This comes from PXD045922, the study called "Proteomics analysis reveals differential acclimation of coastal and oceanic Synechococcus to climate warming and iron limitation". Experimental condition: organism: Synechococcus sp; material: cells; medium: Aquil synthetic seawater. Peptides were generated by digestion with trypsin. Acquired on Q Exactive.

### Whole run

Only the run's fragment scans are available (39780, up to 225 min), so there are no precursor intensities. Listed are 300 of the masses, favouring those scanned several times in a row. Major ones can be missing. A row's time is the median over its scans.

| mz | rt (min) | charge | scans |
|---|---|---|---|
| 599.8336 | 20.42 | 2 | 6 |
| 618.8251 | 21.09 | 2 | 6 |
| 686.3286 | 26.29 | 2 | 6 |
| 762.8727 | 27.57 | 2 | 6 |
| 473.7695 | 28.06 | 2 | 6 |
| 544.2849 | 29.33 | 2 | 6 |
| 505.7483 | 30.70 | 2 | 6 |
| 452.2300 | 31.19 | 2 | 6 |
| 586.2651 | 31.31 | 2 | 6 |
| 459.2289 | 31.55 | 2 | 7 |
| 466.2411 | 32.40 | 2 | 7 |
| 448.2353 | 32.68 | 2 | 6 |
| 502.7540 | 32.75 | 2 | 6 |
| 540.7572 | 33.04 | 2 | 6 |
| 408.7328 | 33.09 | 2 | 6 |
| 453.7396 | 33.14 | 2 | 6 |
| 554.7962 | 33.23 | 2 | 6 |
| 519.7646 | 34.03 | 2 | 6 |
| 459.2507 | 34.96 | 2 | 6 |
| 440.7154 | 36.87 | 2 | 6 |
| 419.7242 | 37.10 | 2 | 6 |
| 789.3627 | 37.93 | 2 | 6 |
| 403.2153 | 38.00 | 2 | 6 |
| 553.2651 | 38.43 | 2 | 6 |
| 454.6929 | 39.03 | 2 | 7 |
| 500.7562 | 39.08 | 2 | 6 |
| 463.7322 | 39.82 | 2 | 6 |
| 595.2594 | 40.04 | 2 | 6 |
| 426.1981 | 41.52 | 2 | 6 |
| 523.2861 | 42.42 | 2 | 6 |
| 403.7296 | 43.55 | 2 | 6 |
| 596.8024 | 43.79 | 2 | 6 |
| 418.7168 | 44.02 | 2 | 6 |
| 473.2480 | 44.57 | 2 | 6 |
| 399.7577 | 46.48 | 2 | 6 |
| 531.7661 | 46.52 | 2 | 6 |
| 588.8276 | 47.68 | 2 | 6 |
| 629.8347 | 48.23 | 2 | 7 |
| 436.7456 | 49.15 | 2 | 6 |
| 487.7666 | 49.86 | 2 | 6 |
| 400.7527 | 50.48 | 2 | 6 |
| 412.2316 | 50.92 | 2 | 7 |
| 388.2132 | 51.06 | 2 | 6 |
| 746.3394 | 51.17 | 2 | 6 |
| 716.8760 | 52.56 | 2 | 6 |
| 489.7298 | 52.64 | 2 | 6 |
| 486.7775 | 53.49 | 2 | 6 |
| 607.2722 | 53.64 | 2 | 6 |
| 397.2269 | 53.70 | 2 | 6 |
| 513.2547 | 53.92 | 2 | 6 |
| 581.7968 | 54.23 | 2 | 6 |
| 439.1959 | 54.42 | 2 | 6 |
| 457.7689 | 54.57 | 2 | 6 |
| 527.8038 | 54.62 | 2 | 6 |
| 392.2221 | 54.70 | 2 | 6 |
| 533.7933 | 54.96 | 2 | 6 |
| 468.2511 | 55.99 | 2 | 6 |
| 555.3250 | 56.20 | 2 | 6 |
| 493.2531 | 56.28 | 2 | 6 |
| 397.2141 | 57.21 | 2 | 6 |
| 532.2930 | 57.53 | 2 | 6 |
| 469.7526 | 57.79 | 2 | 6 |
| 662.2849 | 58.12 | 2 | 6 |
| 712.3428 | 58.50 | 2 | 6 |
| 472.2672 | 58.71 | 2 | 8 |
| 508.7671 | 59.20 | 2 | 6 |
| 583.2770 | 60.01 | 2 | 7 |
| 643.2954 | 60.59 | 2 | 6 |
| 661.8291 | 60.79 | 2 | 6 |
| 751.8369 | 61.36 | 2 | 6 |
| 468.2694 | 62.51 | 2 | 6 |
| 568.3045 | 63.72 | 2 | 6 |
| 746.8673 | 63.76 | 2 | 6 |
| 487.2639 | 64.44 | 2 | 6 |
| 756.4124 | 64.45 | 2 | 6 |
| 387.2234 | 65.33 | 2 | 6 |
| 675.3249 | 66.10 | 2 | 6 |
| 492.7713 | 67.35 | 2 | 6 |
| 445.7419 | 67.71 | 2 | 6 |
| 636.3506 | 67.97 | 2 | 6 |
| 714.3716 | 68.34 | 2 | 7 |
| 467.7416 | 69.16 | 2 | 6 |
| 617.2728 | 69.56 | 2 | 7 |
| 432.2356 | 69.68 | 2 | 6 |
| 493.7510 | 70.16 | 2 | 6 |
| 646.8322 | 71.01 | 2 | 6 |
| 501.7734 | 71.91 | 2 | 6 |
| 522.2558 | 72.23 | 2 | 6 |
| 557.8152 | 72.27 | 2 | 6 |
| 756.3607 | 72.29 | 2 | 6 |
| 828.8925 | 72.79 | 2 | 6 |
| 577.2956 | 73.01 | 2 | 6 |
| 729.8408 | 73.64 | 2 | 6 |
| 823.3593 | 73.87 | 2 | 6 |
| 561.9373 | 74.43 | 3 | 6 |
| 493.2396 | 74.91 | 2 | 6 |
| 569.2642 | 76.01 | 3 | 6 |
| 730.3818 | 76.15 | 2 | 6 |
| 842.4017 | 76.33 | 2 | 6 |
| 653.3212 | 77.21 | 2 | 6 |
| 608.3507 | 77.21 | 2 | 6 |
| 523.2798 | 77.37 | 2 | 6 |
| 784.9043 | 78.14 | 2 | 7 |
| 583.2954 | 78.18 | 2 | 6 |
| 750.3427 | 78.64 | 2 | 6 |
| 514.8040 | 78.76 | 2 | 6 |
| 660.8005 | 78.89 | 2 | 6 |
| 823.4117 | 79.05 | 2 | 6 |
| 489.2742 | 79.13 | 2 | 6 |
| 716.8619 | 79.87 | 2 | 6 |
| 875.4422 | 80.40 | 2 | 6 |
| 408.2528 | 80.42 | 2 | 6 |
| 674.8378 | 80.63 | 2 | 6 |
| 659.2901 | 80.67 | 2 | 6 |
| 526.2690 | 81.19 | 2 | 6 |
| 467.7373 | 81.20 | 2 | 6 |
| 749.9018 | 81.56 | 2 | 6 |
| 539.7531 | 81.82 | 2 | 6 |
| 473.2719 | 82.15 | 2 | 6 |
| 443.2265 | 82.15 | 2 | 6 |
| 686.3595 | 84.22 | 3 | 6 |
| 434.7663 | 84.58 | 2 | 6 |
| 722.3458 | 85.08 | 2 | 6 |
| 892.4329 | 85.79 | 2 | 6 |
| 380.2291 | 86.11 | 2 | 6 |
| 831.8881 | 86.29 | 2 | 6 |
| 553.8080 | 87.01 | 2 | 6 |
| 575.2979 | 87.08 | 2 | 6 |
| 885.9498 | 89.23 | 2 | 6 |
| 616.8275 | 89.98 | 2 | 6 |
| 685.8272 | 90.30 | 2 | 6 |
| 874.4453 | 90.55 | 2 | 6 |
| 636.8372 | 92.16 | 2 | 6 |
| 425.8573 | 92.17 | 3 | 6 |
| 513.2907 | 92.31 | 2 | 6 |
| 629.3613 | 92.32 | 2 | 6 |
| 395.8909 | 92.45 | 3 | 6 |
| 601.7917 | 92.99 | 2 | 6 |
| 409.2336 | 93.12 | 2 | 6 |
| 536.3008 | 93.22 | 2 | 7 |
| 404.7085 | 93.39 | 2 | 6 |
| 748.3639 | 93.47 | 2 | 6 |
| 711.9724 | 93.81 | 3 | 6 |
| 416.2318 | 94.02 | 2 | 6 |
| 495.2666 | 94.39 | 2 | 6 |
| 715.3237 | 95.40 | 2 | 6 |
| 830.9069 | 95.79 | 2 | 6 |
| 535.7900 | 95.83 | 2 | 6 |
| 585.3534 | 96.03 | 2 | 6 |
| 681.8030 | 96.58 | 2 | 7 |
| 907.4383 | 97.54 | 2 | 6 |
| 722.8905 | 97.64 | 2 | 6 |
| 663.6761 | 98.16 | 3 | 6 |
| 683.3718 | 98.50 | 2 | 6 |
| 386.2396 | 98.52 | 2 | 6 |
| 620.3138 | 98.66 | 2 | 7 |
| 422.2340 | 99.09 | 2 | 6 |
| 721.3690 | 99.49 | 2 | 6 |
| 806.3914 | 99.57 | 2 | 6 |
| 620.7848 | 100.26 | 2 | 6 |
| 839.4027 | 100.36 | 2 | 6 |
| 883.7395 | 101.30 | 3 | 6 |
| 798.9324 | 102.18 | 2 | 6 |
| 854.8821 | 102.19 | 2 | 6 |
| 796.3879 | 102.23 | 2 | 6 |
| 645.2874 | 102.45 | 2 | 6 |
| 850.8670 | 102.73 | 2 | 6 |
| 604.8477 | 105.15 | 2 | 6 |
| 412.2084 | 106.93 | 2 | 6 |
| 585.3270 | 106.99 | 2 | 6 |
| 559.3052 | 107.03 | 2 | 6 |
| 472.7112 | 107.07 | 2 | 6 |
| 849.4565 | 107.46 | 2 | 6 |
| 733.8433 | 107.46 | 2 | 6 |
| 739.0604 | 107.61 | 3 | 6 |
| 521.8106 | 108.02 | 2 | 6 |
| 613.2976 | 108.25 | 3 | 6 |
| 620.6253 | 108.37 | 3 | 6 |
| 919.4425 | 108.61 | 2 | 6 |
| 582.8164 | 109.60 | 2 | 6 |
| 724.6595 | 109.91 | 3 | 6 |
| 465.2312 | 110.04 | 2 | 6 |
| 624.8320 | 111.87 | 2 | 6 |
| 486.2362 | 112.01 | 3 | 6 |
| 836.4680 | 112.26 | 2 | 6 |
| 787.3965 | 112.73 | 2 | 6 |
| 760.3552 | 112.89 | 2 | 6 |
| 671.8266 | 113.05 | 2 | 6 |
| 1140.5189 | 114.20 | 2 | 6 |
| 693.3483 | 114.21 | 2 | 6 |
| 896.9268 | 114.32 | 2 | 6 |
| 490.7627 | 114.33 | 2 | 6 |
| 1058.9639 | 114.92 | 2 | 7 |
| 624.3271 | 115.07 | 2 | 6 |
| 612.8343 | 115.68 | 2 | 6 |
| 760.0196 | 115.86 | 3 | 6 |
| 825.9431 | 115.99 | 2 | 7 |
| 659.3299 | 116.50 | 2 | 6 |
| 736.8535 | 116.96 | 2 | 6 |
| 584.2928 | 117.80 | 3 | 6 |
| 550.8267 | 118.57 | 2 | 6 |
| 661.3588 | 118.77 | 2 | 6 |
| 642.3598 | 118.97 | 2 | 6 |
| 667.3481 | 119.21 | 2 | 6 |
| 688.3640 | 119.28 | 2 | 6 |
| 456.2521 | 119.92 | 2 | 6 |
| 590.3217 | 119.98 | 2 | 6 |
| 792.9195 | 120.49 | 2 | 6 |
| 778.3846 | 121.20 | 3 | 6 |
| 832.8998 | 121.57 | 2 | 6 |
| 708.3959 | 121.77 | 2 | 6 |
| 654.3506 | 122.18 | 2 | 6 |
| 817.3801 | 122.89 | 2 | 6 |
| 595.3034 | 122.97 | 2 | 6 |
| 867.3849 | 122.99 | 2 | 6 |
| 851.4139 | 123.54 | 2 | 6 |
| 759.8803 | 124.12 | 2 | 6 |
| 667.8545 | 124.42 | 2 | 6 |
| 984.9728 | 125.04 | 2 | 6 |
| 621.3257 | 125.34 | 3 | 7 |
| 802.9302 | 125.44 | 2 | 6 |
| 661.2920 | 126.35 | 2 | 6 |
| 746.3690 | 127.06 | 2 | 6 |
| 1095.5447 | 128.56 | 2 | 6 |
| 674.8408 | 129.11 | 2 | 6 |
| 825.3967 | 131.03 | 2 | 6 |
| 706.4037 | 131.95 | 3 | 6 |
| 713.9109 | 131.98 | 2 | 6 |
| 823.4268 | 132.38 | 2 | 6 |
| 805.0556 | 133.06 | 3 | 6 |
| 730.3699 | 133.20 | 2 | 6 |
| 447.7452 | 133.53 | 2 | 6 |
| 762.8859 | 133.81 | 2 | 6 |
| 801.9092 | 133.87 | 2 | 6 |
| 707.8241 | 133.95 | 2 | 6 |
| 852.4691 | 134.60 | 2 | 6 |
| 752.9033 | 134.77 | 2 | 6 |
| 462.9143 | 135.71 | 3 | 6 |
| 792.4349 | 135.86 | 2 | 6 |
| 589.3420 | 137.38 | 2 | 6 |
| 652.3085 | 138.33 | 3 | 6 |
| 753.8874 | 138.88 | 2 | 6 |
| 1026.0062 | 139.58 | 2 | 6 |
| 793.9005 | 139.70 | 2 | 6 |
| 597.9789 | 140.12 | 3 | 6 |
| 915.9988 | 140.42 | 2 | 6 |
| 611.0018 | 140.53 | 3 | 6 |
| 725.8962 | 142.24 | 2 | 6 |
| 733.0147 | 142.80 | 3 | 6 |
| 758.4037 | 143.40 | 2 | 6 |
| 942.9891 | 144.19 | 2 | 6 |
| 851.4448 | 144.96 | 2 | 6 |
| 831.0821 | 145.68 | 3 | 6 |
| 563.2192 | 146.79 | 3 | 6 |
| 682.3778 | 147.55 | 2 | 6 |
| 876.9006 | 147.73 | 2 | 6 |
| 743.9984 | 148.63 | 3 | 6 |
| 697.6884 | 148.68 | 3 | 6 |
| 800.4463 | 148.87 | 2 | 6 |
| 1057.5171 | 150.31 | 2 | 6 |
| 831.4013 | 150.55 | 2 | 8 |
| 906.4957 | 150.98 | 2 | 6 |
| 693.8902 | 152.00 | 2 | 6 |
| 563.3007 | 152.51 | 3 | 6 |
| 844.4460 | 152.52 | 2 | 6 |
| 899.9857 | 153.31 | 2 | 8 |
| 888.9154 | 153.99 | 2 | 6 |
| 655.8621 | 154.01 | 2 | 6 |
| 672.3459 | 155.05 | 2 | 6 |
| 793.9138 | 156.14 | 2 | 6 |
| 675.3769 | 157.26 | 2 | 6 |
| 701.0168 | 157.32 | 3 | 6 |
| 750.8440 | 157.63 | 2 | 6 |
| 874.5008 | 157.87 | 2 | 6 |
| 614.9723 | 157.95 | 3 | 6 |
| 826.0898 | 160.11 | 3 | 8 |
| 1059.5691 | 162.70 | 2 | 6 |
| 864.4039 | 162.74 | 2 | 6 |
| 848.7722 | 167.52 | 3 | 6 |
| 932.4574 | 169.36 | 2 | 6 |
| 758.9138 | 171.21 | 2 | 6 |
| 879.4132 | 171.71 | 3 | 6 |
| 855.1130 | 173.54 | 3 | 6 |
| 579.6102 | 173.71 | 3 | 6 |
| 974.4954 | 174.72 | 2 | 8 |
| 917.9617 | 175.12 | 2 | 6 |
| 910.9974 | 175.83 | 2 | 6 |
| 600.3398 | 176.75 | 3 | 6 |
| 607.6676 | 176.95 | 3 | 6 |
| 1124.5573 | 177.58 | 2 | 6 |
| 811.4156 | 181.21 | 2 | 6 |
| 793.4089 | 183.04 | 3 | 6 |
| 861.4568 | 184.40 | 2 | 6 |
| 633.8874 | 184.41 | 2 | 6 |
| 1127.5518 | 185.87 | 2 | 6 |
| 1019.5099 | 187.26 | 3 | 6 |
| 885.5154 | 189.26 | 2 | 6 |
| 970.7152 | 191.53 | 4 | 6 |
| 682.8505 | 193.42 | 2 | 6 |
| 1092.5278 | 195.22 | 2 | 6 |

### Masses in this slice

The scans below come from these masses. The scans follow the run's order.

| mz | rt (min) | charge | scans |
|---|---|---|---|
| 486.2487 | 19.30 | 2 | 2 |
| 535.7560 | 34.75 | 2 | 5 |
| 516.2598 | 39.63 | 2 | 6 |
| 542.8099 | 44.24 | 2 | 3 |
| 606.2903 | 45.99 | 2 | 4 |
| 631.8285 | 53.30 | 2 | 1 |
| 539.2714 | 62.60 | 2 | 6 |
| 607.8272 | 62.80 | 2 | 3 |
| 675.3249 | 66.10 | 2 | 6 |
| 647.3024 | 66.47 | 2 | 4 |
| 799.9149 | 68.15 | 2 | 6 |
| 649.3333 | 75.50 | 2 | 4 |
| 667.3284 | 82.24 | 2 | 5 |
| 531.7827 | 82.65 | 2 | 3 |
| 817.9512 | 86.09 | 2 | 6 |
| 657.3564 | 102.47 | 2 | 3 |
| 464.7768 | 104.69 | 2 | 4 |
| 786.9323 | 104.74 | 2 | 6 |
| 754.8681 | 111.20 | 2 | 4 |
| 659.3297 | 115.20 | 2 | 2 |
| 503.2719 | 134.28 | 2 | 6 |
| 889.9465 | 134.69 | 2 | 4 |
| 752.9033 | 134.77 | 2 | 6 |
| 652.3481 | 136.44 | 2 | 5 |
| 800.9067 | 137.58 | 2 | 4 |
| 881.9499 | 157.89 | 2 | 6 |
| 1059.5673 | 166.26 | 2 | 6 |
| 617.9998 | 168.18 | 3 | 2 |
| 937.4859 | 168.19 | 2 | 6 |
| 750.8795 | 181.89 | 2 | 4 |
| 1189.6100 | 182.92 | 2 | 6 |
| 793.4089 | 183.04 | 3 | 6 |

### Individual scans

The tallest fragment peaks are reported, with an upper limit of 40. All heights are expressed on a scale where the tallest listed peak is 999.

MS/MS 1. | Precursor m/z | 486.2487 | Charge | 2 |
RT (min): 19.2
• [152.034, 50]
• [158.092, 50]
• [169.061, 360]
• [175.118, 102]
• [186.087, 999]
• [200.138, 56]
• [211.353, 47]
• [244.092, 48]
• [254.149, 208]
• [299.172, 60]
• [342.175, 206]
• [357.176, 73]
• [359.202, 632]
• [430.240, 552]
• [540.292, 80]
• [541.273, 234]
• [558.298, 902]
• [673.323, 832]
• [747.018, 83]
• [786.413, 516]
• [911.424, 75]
Candidate sequences:
#1 ANLDQAPSR [99%]
Assignments: 175.118 y(1) | 359.202 y(3) | 430.240 y(4) | 558.298 y(5) | 673.323 y(6) | 786.413 y(7) | 186.087 b(2) | 299.172 b(3) | 342.175 y(3)-NH3 | 540.292 y(5)-H2O | 541.273 y(5)-NH3 | 169.061 b(2)-NH3 | 158.092 a(2) | 244.092 internal DQ | 357.176 internal LDQ

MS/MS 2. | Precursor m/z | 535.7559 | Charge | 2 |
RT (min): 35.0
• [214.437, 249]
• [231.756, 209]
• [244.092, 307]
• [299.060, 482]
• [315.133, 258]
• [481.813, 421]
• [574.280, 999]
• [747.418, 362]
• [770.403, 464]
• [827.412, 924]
Candidate sequences:
#1 NEGPVGGPGMR [90%]
Assignments: 574.280 y(6) | 770.403 y(8) | 827.412 y(9) | 244.092 b(2)

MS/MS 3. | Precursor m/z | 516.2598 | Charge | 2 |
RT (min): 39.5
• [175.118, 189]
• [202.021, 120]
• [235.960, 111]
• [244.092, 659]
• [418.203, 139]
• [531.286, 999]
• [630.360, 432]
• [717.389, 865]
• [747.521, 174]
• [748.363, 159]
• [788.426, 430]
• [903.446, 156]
Candidate sequences:
#1 AGDASVLQDR [99%]
Assignments: 175.118 y(1) | 418.203 y(3) | 531.286 y(4) | 630.360 y(5) | 717.389 y(6) | 788.426 y(7) | 903.446 y(8) | 244.092 b(3)

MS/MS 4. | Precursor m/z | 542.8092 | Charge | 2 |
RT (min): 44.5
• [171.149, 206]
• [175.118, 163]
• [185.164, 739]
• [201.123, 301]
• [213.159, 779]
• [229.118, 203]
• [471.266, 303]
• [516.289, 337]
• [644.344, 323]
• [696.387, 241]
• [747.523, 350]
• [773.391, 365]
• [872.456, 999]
Candidate sequences:
#1 LVVEQGVNAR [99%]
Assignments: 175.118 y(1) | 516.289 y(5) | 644.344 y(6) | 773.391 y(7) | 872.456 y(8) | 213.159 b(2) | 185.164 a(2) | 201.123 internal VE-CO | 229.118 internal VE

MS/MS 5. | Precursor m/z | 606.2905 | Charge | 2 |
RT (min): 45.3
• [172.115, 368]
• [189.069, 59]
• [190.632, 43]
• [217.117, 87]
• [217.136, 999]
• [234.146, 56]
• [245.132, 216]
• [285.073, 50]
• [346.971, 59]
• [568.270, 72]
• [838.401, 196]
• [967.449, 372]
Candidate sequences:
#1 MIEGVNNGYSK [85%]
#2 none of these [15%]
Assignments: 234.146 y(2) | 568.270 y(5) | 838.401 y(8) | 967.449 y(9) | 245.132 b(2) | 217.117 y(2)-NH3 | 217.136 a(2)

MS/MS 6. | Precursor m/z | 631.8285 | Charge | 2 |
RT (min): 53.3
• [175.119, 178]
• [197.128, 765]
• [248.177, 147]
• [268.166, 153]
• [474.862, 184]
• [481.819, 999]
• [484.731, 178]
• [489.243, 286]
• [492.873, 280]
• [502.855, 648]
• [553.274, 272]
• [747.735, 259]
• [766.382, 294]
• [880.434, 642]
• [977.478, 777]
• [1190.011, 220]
Candidate sequences:
#1 LTAPNGGVYTNR [90%]
Assignments: 175.119 y(1) | 553.274 y(4) | 766.382 y(7) | 880.434 y(8) | 977.478 y(9) | 489.243 y(9)++ | 197.128 b(2)-H2O | 268.166 b(3)-H2O

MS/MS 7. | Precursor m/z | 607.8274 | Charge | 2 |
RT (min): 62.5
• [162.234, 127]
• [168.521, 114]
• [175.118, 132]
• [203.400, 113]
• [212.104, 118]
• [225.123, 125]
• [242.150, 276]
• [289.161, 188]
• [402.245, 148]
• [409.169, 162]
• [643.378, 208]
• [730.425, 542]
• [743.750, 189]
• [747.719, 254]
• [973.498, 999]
Candidate sequences:
#1 LQQDSIQLGGR [99%]
Assignments: 175.118 y(1) | 289.161 y(3) | 402.245 y(4) | 643.378 y(6) | 730.425 y(7) | 973.498 y(9) | 242.150 b(2) | 225.123 b(2)-NH3

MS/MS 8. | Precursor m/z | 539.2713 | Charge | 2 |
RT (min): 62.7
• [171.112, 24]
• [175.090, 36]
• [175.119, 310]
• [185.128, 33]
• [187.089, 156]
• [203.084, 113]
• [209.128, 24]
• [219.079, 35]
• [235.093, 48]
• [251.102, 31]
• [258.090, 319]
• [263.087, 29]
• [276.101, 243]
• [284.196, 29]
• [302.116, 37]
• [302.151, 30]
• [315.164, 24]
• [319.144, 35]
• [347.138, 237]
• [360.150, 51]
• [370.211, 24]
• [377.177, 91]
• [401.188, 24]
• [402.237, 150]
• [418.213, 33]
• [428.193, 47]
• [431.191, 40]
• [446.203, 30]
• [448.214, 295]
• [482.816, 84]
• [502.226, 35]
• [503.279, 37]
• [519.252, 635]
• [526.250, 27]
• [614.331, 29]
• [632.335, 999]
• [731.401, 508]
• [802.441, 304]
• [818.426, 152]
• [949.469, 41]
Candidate sequences:
#1 GSMAVLAASDR [99%]
Assignments: 175.119 y(1) | 377.177 y(3) | 448.214 y(4) | 519.252 y(5) | 632.335 y(6) | 731.401 y(7) | 802.441 y(8) | 276.101 b(3) | 347.138 b(4) | 446.203 b(5) | 360.150 y(3)-NH3 | 431.191 y(4)-NH3 | 502.226 y(5)-NH3 | 258.090 b(3)-H2O | 428.193 b(5)-H2O | 319.144 a(4) | 418.213 a(5) | 171.112 internal AV | 175.090 internal MA-CO | 185.128 internal LA | 203.084 internal MA | 219.079 internal SM | 284.196 internal AVL | 302.151 internal MAV

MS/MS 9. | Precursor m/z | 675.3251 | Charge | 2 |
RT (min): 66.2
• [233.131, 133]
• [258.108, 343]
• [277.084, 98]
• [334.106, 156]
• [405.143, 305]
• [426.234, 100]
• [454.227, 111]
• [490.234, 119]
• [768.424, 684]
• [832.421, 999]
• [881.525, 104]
Candidate sequences:
#1 AGEM[+15.9949]LPQAM[+15.9949]LEK [90%]
Assignments: 832.421 y(7) | 258.108 b(3) | 405.143 b(4) | 768.424 y(7)-CH4SO | 454.227 b(5)-CH4SO | 277.084 internal EM[+15.9949] | 334.106 internal GEM[+15.9949]

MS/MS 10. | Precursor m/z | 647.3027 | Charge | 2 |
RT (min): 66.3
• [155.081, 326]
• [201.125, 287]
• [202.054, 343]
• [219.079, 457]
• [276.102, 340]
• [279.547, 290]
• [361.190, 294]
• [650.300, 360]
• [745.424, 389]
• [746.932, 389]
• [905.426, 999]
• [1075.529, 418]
Candidate sequences:
#1 AM[+15.9949]GLSDNDVIDK [45%]
#2 AM[+15.9949]GLSDNDVLDK [45%]
I/L variants: identical fragment masses.
Assignments (best match): 905.426 y(8) | 1075.529 y(10) | 219.079 b(2) | 276.102 b(3) | 155.081 b(2)-CH4SO | 201.125 internal LS

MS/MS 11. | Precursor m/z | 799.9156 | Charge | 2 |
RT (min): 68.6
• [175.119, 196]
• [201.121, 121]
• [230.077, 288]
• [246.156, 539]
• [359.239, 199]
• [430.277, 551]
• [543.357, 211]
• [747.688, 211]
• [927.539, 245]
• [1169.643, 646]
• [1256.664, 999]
Candidate sequences:
#1 GGDLSGGQQQQLAIAR [99%]
Assignments: 175.119 y(1) | 246.156 y(2) | 359.239 y(3) | 430.277 y(4) | 543.357 y(5) | 927.539 y(8) | 1169.643 y(11) | 1256.664 y(12) | 230.077 b(3) | 201.121 internal LS

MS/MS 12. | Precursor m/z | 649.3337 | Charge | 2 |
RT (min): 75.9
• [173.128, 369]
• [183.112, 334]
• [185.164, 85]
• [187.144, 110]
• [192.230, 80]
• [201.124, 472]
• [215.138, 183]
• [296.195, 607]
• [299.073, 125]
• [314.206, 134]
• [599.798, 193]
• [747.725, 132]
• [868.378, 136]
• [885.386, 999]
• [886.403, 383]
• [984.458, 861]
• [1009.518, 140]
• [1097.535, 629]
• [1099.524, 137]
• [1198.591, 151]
Candidate sequences:
#1 VTLVSESEGLNK plus a sodium ion in place of a proton (+21.982 Da), site not determined [40%]
#2 none of these [60%]
Assignments: 885.386 y(8) | 984.458 y(9) | 1097.535 y(10) | 1198.591 y(11) | 599.798 y(11)++ | 201.124 b(2) | 314.206 b(3) | 183.112 b(2)-H2O | 296.195 b(3)-H2O | 173.128 a(2) | 187.144 internal TL-CO | 215.138 internal TL

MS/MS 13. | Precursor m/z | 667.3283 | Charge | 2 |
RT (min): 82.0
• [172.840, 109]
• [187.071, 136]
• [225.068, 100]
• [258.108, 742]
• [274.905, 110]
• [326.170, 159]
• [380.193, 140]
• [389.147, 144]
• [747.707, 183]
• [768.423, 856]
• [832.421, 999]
Against scan 9, this peptide measures about 15.99 Da lighter. Shared peaks include scan 9's b(3) and y(7). Moved by the same mass: that scan's b(4) to 389.147.
Candidate sequences:
#1 AGEMLPQAM[+15.9949]LEK [90%]
Assignments: 832.421 y(7) | 258.108 b(3) | 389.147 b(4) | 768.423 y(7)-CH4SO | 187.071 internal GE

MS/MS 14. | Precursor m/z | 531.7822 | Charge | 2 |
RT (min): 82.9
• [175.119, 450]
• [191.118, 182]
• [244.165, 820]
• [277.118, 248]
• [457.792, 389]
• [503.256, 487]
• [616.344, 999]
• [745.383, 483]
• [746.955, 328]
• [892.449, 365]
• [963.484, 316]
Candidate sequences:
#1 VAFEIAQER [99%]
Assignments: 175.119 y(1) | 503.256 y(4) | 616.344 y(5) | 745.383 y(6) | 892.449 y(7) | 963.484 y(8) | 277.118 internal FE

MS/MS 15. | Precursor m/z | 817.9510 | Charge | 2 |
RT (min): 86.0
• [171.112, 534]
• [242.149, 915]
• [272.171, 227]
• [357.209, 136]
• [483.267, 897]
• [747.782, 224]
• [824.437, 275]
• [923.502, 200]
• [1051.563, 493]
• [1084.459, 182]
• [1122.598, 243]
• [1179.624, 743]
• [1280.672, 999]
Candidate sequences:
#1 VAALTGAQVNNLPNPR [99%]
Assignments: 272.171 y(2) | 483.267 y(4) | 824.437 y(7) | 923.502 y(8) | 1051.563 y(9) | 1122.598 y(10) | 1179.624 y(11) | 1280.672 y(12) | 171.112 b(2) | 242.149 b(3)

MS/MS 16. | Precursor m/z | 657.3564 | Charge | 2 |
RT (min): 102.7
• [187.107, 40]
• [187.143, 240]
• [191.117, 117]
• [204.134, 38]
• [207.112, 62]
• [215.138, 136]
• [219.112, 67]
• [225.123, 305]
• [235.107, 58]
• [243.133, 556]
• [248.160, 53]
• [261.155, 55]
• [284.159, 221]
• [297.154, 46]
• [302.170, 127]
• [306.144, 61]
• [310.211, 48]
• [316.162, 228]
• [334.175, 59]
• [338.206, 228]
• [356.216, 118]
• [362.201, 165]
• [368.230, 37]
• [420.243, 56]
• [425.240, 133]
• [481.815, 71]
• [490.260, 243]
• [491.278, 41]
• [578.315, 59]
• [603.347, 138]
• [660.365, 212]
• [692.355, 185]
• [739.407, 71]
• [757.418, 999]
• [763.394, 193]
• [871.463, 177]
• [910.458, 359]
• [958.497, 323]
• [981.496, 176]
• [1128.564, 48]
Candidate sequences:
#1 [+42.0106]-VTLSNPGLGATGGK [99%]
Assignments: 204.134 y(2) | 261.155 y(3) | 362.201 y(4) | 490.260 y(6) | 603.347 y(7) | 660.365 y(8) | 757.418 y(9) | 871.463 y(10) | 958.497 y(11) | 243.133 b(2) | 356.216 b(3) | 187.107 y(2)-NH3 | 739.407 y(9)-H2O | 225.123 b(2)-H2O | 338.206 b(3)-H2O | 425.240 b(4)-H2O | 215.138 a(2) | 284.159 internal TLS-H2O | 302.170 internal TLS

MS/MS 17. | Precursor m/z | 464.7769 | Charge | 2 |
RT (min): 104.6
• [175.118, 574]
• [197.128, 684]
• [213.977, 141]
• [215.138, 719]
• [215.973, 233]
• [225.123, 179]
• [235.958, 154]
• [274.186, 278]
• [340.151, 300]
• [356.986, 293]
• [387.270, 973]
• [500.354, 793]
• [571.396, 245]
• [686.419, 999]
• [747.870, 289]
Candidate sequences:
#1 ELDALIVR [99%]
Assignments: 175.118 y(1) | 274.186 y(2) | 387.270 y(3) | 500.354 y(4) | 571.396 y(5) | 686.419 y(6) | 225.123 b(2)-H2O | 340.151 b(3)-H2O | 215.138 a(2)

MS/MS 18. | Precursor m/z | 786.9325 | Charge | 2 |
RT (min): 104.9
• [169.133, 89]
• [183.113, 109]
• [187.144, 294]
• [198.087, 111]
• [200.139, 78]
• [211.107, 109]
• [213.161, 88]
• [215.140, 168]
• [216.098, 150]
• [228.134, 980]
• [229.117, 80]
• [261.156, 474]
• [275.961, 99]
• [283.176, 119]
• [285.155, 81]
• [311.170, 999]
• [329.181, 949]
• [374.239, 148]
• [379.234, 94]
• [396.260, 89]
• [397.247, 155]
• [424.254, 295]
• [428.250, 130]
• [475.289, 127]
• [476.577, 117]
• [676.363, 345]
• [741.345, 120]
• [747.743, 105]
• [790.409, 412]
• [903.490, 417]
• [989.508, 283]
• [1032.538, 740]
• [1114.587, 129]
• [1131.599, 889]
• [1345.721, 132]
Candidate sequences:
#1 LNTIVELNSNTINK [99%]
Assignments: 261.156 y(2) | 374.239 y(3) | 475.289 y(4) | 676.363 y(6) | 790.409 y(7) | 903.490 y(8) | 1032.538 y(9) | 1131.599 y(10) | 1345.721 y(12) | 228.134 b(2) | 329.181 b(3) | 1114.587 y(10)-NH3 | 211.107 b(2)-NH3 | 311.170 b(3)-H2O | 424.254 b(4)-H2O | 200.139 a(2) | 187.144 internal TI-CO | 198.087 internal NT-H2O | 213.161 internal IV | 215.140 internal TI | 216.098 internal NT | 229.117 internal VE | 428.250 internal NTIV

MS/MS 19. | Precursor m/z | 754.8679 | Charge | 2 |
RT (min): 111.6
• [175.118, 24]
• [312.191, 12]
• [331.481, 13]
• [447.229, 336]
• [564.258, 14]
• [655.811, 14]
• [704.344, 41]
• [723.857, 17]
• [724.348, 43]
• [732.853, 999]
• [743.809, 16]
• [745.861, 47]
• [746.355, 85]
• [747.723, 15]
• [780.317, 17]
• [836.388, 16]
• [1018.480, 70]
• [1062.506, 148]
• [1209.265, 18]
Candidate sequences:
#1 TPLTEAVAAADSQGR plus a sodium ion in place of a proton (+21.982 Da), site not determined [40%]
#2 none of these [60%]
Assignments: 175.118 y(1) | 447.229 y(4) | 655.811 y(13)++ | 312.191 b(3) | 564.258 b(5) | 1062.506 b(11) | 745.861 precursor-H2O++ | 746.355 precursor-NH3++

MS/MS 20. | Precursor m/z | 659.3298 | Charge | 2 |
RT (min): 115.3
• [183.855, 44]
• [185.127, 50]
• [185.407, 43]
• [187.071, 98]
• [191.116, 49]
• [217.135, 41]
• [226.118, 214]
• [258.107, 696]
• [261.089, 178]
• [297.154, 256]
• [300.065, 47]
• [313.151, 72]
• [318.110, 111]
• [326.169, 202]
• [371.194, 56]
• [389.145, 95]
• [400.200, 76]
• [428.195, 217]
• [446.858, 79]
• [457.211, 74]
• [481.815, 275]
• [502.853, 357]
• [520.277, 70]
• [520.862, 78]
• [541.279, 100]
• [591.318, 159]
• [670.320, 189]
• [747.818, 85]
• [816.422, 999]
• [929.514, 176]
Against scan 13, the neutral mass is about 16.00 Da lighter. Shared peaks include that scan's b(3) and b(4). Moved by the same mass: that scan's y(7) to 816.422.
Candidate sequences:
#1 AGEMLPQAMLEK [90%]
Assignments: 520.277 y(4) | 591.318 y(5) | 816.422 y(7) | 929.514 y(8) | 258.107 b(3) | 389.145 b(4) | 400.200 y(7)-NH3++ | 187.071 internal GE | 226.118 internal PQ | 261.089 internal EM | 297.154 internal PQA | 318.110 internal GEM | 428.195 internal PQAM | 541.279 internal PQAML | 670.320 internal PQAMLE

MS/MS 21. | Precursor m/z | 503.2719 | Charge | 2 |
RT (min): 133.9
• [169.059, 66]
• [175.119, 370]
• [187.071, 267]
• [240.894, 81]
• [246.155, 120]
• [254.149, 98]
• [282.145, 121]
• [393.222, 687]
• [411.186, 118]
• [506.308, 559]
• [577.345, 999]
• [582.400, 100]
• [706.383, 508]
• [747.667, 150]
Candidate sequences:
#1 EGLEAIFAR [99%]
Assignments: 175.119 y(1) | 246.155 y(2) | 393.222 y(3) | 506.308 y(4) | 577.345 y(5) | 706.383 y(6) | 187.071 b(2) | 169.059 b(2)-H2O | 282.145 b(3)-H2O | 411.186 b(4)-H2O

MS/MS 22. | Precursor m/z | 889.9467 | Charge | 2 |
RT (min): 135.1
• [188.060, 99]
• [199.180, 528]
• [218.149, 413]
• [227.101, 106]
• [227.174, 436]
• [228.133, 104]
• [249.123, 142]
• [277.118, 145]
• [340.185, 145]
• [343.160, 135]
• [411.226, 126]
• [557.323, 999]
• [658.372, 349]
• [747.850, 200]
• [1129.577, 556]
Candidate sequences:
#1 ILFEM[+15.9949]GGDEITPEIAK [90%]
Assignments: 218.149 y(2) | 557.323 y(5) | 658.372 y(6) | 1129.577 y(11) | 227.174 b(2) | 199.180 a(2) | 227.101 internal PE | 249.123 internal FE-CO | 277.118 internal FE | 340.185 internal PEI

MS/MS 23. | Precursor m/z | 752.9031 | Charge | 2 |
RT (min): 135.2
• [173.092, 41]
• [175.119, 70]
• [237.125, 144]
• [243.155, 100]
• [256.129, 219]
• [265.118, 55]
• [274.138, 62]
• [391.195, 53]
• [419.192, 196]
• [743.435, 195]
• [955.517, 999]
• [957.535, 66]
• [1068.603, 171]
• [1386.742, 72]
Candidate sequences:
#1 TATYLPDLVEVQR [99%]
Assignments: 175.119 y(1) | 743.435 y(6) | 955.517 y(8) | 1068.603 y(9) | 173.092 b(2) | 274.138 b(3) | 256.129 b(3)-H2O | 419.192 b(4)-H2O | 237.125 internal TY-CO | 265.118 internal TY

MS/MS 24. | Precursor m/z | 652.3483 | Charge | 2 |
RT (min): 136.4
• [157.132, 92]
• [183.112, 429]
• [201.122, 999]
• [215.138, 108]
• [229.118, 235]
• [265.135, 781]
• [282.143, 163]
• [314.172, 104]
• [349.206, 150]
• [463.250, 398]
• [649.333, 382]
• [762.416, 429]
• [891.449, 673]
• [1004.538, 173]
Candidate sequences:
#1 EVALELWNTTK [99%]
Assignments: 349.206 y(3) | 463.250 y(4) | 649.333 y(5) | 762.416 y(6) | 891.449 y(7) | 1004.538 y(8) | 229.118 b(2) | 282.143 b(3)-H2O | 201.122 a(2) | 314.172 internal ALE

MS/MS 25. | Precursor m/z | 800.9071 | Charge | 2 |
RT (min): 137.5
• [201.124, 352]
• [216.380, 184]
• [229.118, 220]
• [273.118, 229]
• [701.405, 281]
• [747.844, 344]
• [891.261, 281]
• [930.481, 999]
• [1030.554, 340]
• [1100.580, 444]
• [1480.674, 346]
Candidate sequences:
#1 VESGQAVNDLNWLR [90%]
Assignments: 701.405 y(5) | 930.481 y(7) | 1100.580 y(9) | 229.118 b(2) | 201.124 a(2) | 273.118 internal SGQ

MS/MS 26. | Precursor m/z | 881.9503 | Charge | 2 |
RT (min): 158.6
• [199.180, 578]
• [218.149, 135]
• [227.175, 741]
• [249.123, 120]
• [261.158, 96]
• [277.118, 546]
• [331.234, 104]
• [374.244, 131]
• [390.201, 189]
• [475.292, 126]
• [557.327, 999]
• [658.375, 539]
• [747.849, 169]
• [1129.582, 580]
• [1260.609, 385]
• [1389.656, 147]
Compared with scan 22, the neutral mass is about 15.99 Da lighter. Shared peaks include scan 22's b(2), y(2), y(5), y(6) and y(11).
Candidate sequences:
#1 ILFEMGGDEITPEIAK [99%]
Assignments: 218.149 y(2) | 331.234 y(3) | 557.327 y(5) | 658.375 y(6) | 1129.582 y(11) | 1260.609 y(12) | 1389.656 y(13) | 227.175 b(2) | 374.244 b(3) | 199.180 a(2) | 249.123 internal FE-CO | 261.158 internal LF | 277.118 internal FE | 390.201 internal LFE

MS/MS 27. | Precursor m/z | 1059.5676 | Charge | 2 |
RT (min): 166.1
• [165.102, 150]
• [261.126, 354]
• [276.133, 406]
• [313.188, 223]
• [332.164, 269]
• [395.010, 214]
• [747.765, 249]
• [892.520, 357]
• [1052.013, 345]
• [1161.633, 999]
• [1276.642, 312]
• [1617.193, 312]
Candidate sequences:
#1 M[+15.9949]LAQLAVVDPGSFTNVVAAAK [60%]
#2 none of these [40%]
Assignments: 1161.633 y(12) | 1276.642 y(13) | 261.126 b(2) | 332.164 b(3) | 313.188 internal LAQ

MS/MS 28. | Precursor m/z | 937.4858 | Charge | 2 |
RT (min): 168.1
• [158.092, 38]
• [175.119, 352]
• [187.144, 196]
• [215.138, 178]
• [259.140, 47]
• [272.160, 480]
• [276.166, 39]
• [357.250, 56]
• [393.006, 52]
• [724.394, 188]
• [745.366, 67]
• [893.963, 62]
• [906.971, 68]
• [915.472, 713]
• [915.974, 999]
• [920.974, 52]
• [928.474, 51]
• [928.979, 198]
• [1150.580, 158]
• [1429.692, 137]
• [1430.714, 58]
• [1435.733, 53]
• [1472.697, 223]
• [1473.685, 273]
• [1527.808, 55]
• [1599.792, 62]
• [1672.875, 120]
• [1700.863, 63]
Candidate sequences:
#1 TLGLPTGPYVEALTYTR, carrying a sodium ion in place of a proton (+21.982 Da) at an undetermined site [40%]
#2 none of these [60%]
Assignments: 175.119 y(1) | 276.166 y(2) | 724.394 y(6) | 745.366 y(13)++ | 215.138 b(2) | 272.160 b(3) | 1150.580 b(11) | 1435.733 b(14) | 158.092 y(1)-NH3 | 259.140 y(2)-NH3 | 1472.697 y(13)-NH3 | 187.144 a(2) | 928.474 precursor-H2O++ | 928.979 precursor-NH3++

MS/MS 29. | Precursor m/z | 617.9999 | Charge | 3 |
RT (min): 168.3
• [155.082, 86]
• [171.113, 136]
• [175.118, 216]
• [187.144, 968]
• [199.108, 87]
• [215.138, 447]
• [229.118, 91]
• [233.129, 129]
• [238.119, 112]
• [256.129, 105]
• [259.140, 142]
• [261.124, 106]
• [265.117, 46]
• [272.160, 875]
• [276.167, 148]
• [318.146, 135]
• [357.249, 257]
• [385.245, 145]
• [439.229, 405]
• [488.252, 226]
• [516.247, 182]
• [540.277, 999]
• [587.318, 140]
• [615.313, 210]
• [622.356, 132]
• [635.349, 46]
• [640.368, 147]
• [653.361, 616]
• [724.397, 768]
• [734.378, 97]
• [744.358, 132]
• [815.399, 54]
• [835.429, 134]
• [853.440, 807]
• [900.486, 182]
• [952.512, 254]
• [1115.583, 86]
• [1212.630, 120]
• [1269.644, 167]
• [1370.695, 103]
Candidate sequences:
#1 TLGLPTGPYVEALTYTR [99%]
Assignments: 175.118 y(1) | 276.167 y(2) | 439.229 y(3) | 540.277 y(4) | 653.361 y(5) | 724.397 y(6) | 853.440 y(7) | 952.512 y(8) | 1115.583 y(9) | 1212.630 y(10) | 1269.644 y(11) | 1370.695 y(12) | 734.378 y(13)++ | 215.138 b(2) | 272.160 b(3) | 385.245 b(4) | 640.368 b(7) | 900.486 b(9) | 259.140 y(2)-NH3 | 635.349 y(5)-H2O | 835.429 y(7)-H2O | 622.356 b(7)-H2O | 187.144 a(2) | 357.249 a(4) | 155.082 internal GP | 171.113 internal LG | 199.108 internal PT | 229.118 internal VE | 233.129 internal PY-CO | 238.119 internal PTG-H2O | 256.129 internal PTG | 261.124 internal PY | 265.117 internal TY | 318.146 internal GPY | 516.247 internal PTGPY | 615.313 internal PTGPYV

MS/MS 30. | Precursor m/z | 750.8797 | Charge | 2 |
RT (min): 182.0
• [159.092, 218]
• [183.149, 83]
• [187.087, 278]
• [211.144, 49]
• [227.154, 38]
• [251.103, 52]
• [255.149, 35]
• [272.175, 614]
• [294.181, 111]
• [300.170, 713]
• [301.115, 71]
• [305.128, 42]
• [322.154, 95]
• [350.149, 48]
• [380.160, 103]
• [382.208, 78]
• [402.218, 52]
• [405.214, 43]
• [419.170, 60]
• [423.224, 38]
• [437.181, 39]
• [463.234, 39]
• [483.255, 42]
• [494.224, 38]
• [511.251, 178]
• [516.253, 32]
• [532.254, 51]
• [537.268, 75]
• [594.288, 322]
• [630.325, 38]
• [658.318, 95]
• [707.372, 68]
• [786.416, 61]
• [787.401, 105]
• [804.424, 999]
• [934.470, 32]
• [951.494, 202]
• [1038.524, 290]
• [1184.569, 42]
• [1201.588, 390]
Candidate sequences: unidentified

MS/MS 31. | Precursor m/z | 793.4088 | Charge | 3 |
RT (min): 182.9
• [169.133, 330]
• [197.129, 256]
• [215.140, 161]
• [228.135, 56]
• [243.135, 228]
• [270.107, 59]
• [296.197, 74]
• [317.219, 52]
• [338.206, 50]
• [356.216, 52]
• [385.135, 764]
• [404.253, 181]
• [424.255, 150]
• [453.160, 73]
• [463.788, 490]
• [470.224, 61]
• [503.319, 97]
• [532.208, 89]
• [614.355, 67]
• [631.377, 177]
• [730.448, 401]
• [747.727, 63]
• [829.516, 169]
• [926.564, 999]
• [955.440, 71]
Candidate sequences:
#1 ELLSSYDFPGDDIPVVQVSGLK [90%]
Assignments: 317.219 y(3) | 404.253 y(4) | 503.319 y(5) | 631.377 y(6) | 730.448 y(7) | 829.516 y(8) | 926.564 y(9) | 463.788 y(9)++ | 243.135 b(2) | 356.216 b(3) | 955.440 b(8) | 614.355 y(6)-NH3 | 338.206 b(3)-H2O | 215.140 a(2) | 169.133 internal PV-CO | 197.129 internal PV | 228.135 internal VQ | 270.107 internal PGD | 296.197 internal PVV | 385.135 internal PGDD | 424.255 internal PVVQ | 453.160 internal SSYD

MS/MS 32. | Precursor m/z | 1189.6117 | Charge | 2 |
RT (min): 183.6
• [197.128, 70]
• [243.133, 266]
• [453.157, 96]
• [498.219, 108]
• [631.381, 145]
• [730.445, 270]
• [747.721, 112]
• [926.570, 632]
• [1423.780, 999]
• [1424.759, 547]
The same neutral mass as scan 31, in a different charge state. Recurring here: scan 31's b(2), y(6), y(7) and y(9).
Candidate sequences:
#1 ELLSSYDFPGDDIPVVQVSGLK [60%]
#2 none of these [40%]
Assignments: 631.381 y(6) | 730.445 y(7) | 926.570 y(9) | 1423.780 y(14) | 243.133 b(2) | 197.128 internal PV | 498.219 internal PGDDI

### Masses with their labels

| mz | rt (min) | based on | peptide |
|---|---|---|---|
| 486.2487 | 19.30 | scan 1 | ANLDQAPSR |
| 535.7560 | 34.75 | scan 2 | NEGPVGGPGMR |
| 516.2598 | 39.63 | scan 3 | AGDASVLQDR |
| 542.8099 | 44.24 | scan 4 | LVVEQGVNAR |
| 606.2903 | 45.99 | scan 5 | MIEGVNNGYSK |
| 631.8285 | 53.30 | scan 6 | LTAPNGGVYTNR |
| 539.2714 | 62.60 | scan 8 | GSMAVLAASDR |
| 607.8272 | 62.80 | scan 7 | LQQDSIQLGGR |
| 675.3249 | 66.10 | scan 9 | AGEM[+15.9949]LPQAM[+15.9949]LEK |
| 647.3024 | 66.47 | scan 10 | AM[+15.9949]GLSDNDVIDK (I or L uncertain) |
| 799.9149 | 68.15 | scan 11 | GGDLSGGQQQQLAIAR |
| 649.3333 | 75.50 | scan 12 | VTLVSESEGLNK plus a sodium ion in place of a proton (+21.982 Da), site not determined (only a guess) |
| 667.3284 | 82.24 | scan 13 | AGEMLPQAM[+15.9949]LEK |
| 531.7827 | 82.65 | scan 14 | VAFEIAQER |
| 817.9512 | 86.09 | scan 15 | VAALTGAQVNNLPNPR |
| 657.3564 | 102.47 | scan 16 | [+42.0106]-VTLSNPGLGATGGK |
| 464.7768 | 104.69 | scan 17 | ELDALIVR |
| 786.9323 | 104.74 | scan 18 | LNTIVELNSNTINK |
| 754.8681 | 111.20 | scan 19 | TPLTEAVAAADSQGR plus a sodium ion in place of a proton (+21.982 Da), site not determined (only a guess) |
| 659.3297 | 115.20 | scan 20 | AGEMLPQAMLEK |
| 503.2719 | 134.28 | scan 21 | EGLEAIFAR |
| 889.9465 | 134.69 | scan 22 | ILFEM[+15.9949]GGDEITPEIAK |
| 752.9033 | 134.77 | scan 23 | TATYLPDLVEVQR |
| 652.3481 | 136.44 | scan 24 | EVALELWNTTK |
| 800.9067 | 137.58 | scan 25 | VESGQAVNDLNWLR |
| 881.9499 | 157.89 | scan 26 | ILFEMGGDEITPEIAK |
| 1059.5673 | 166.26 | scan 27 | M[+15.9949]LAQLAVVDPGSFTNVVAAAK (uncertain) |
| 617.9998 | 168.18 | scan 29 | TLGLPTGPYVEALTYTR |
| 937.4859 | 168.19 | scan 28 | TLGLPTGPYVEALTYTR and a sodium ion in place of a proton (+21.982 Da), position not fixed by the fragments (only a guess) |
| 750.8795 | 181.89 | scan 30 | unlabelled |
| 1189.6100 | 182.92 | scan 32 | ELLSSYDFPGDDIPVVQVSGLK (uncertain) |
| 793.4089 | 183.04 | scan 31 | ELLSSYDFPGDDIPVVQVSGLK |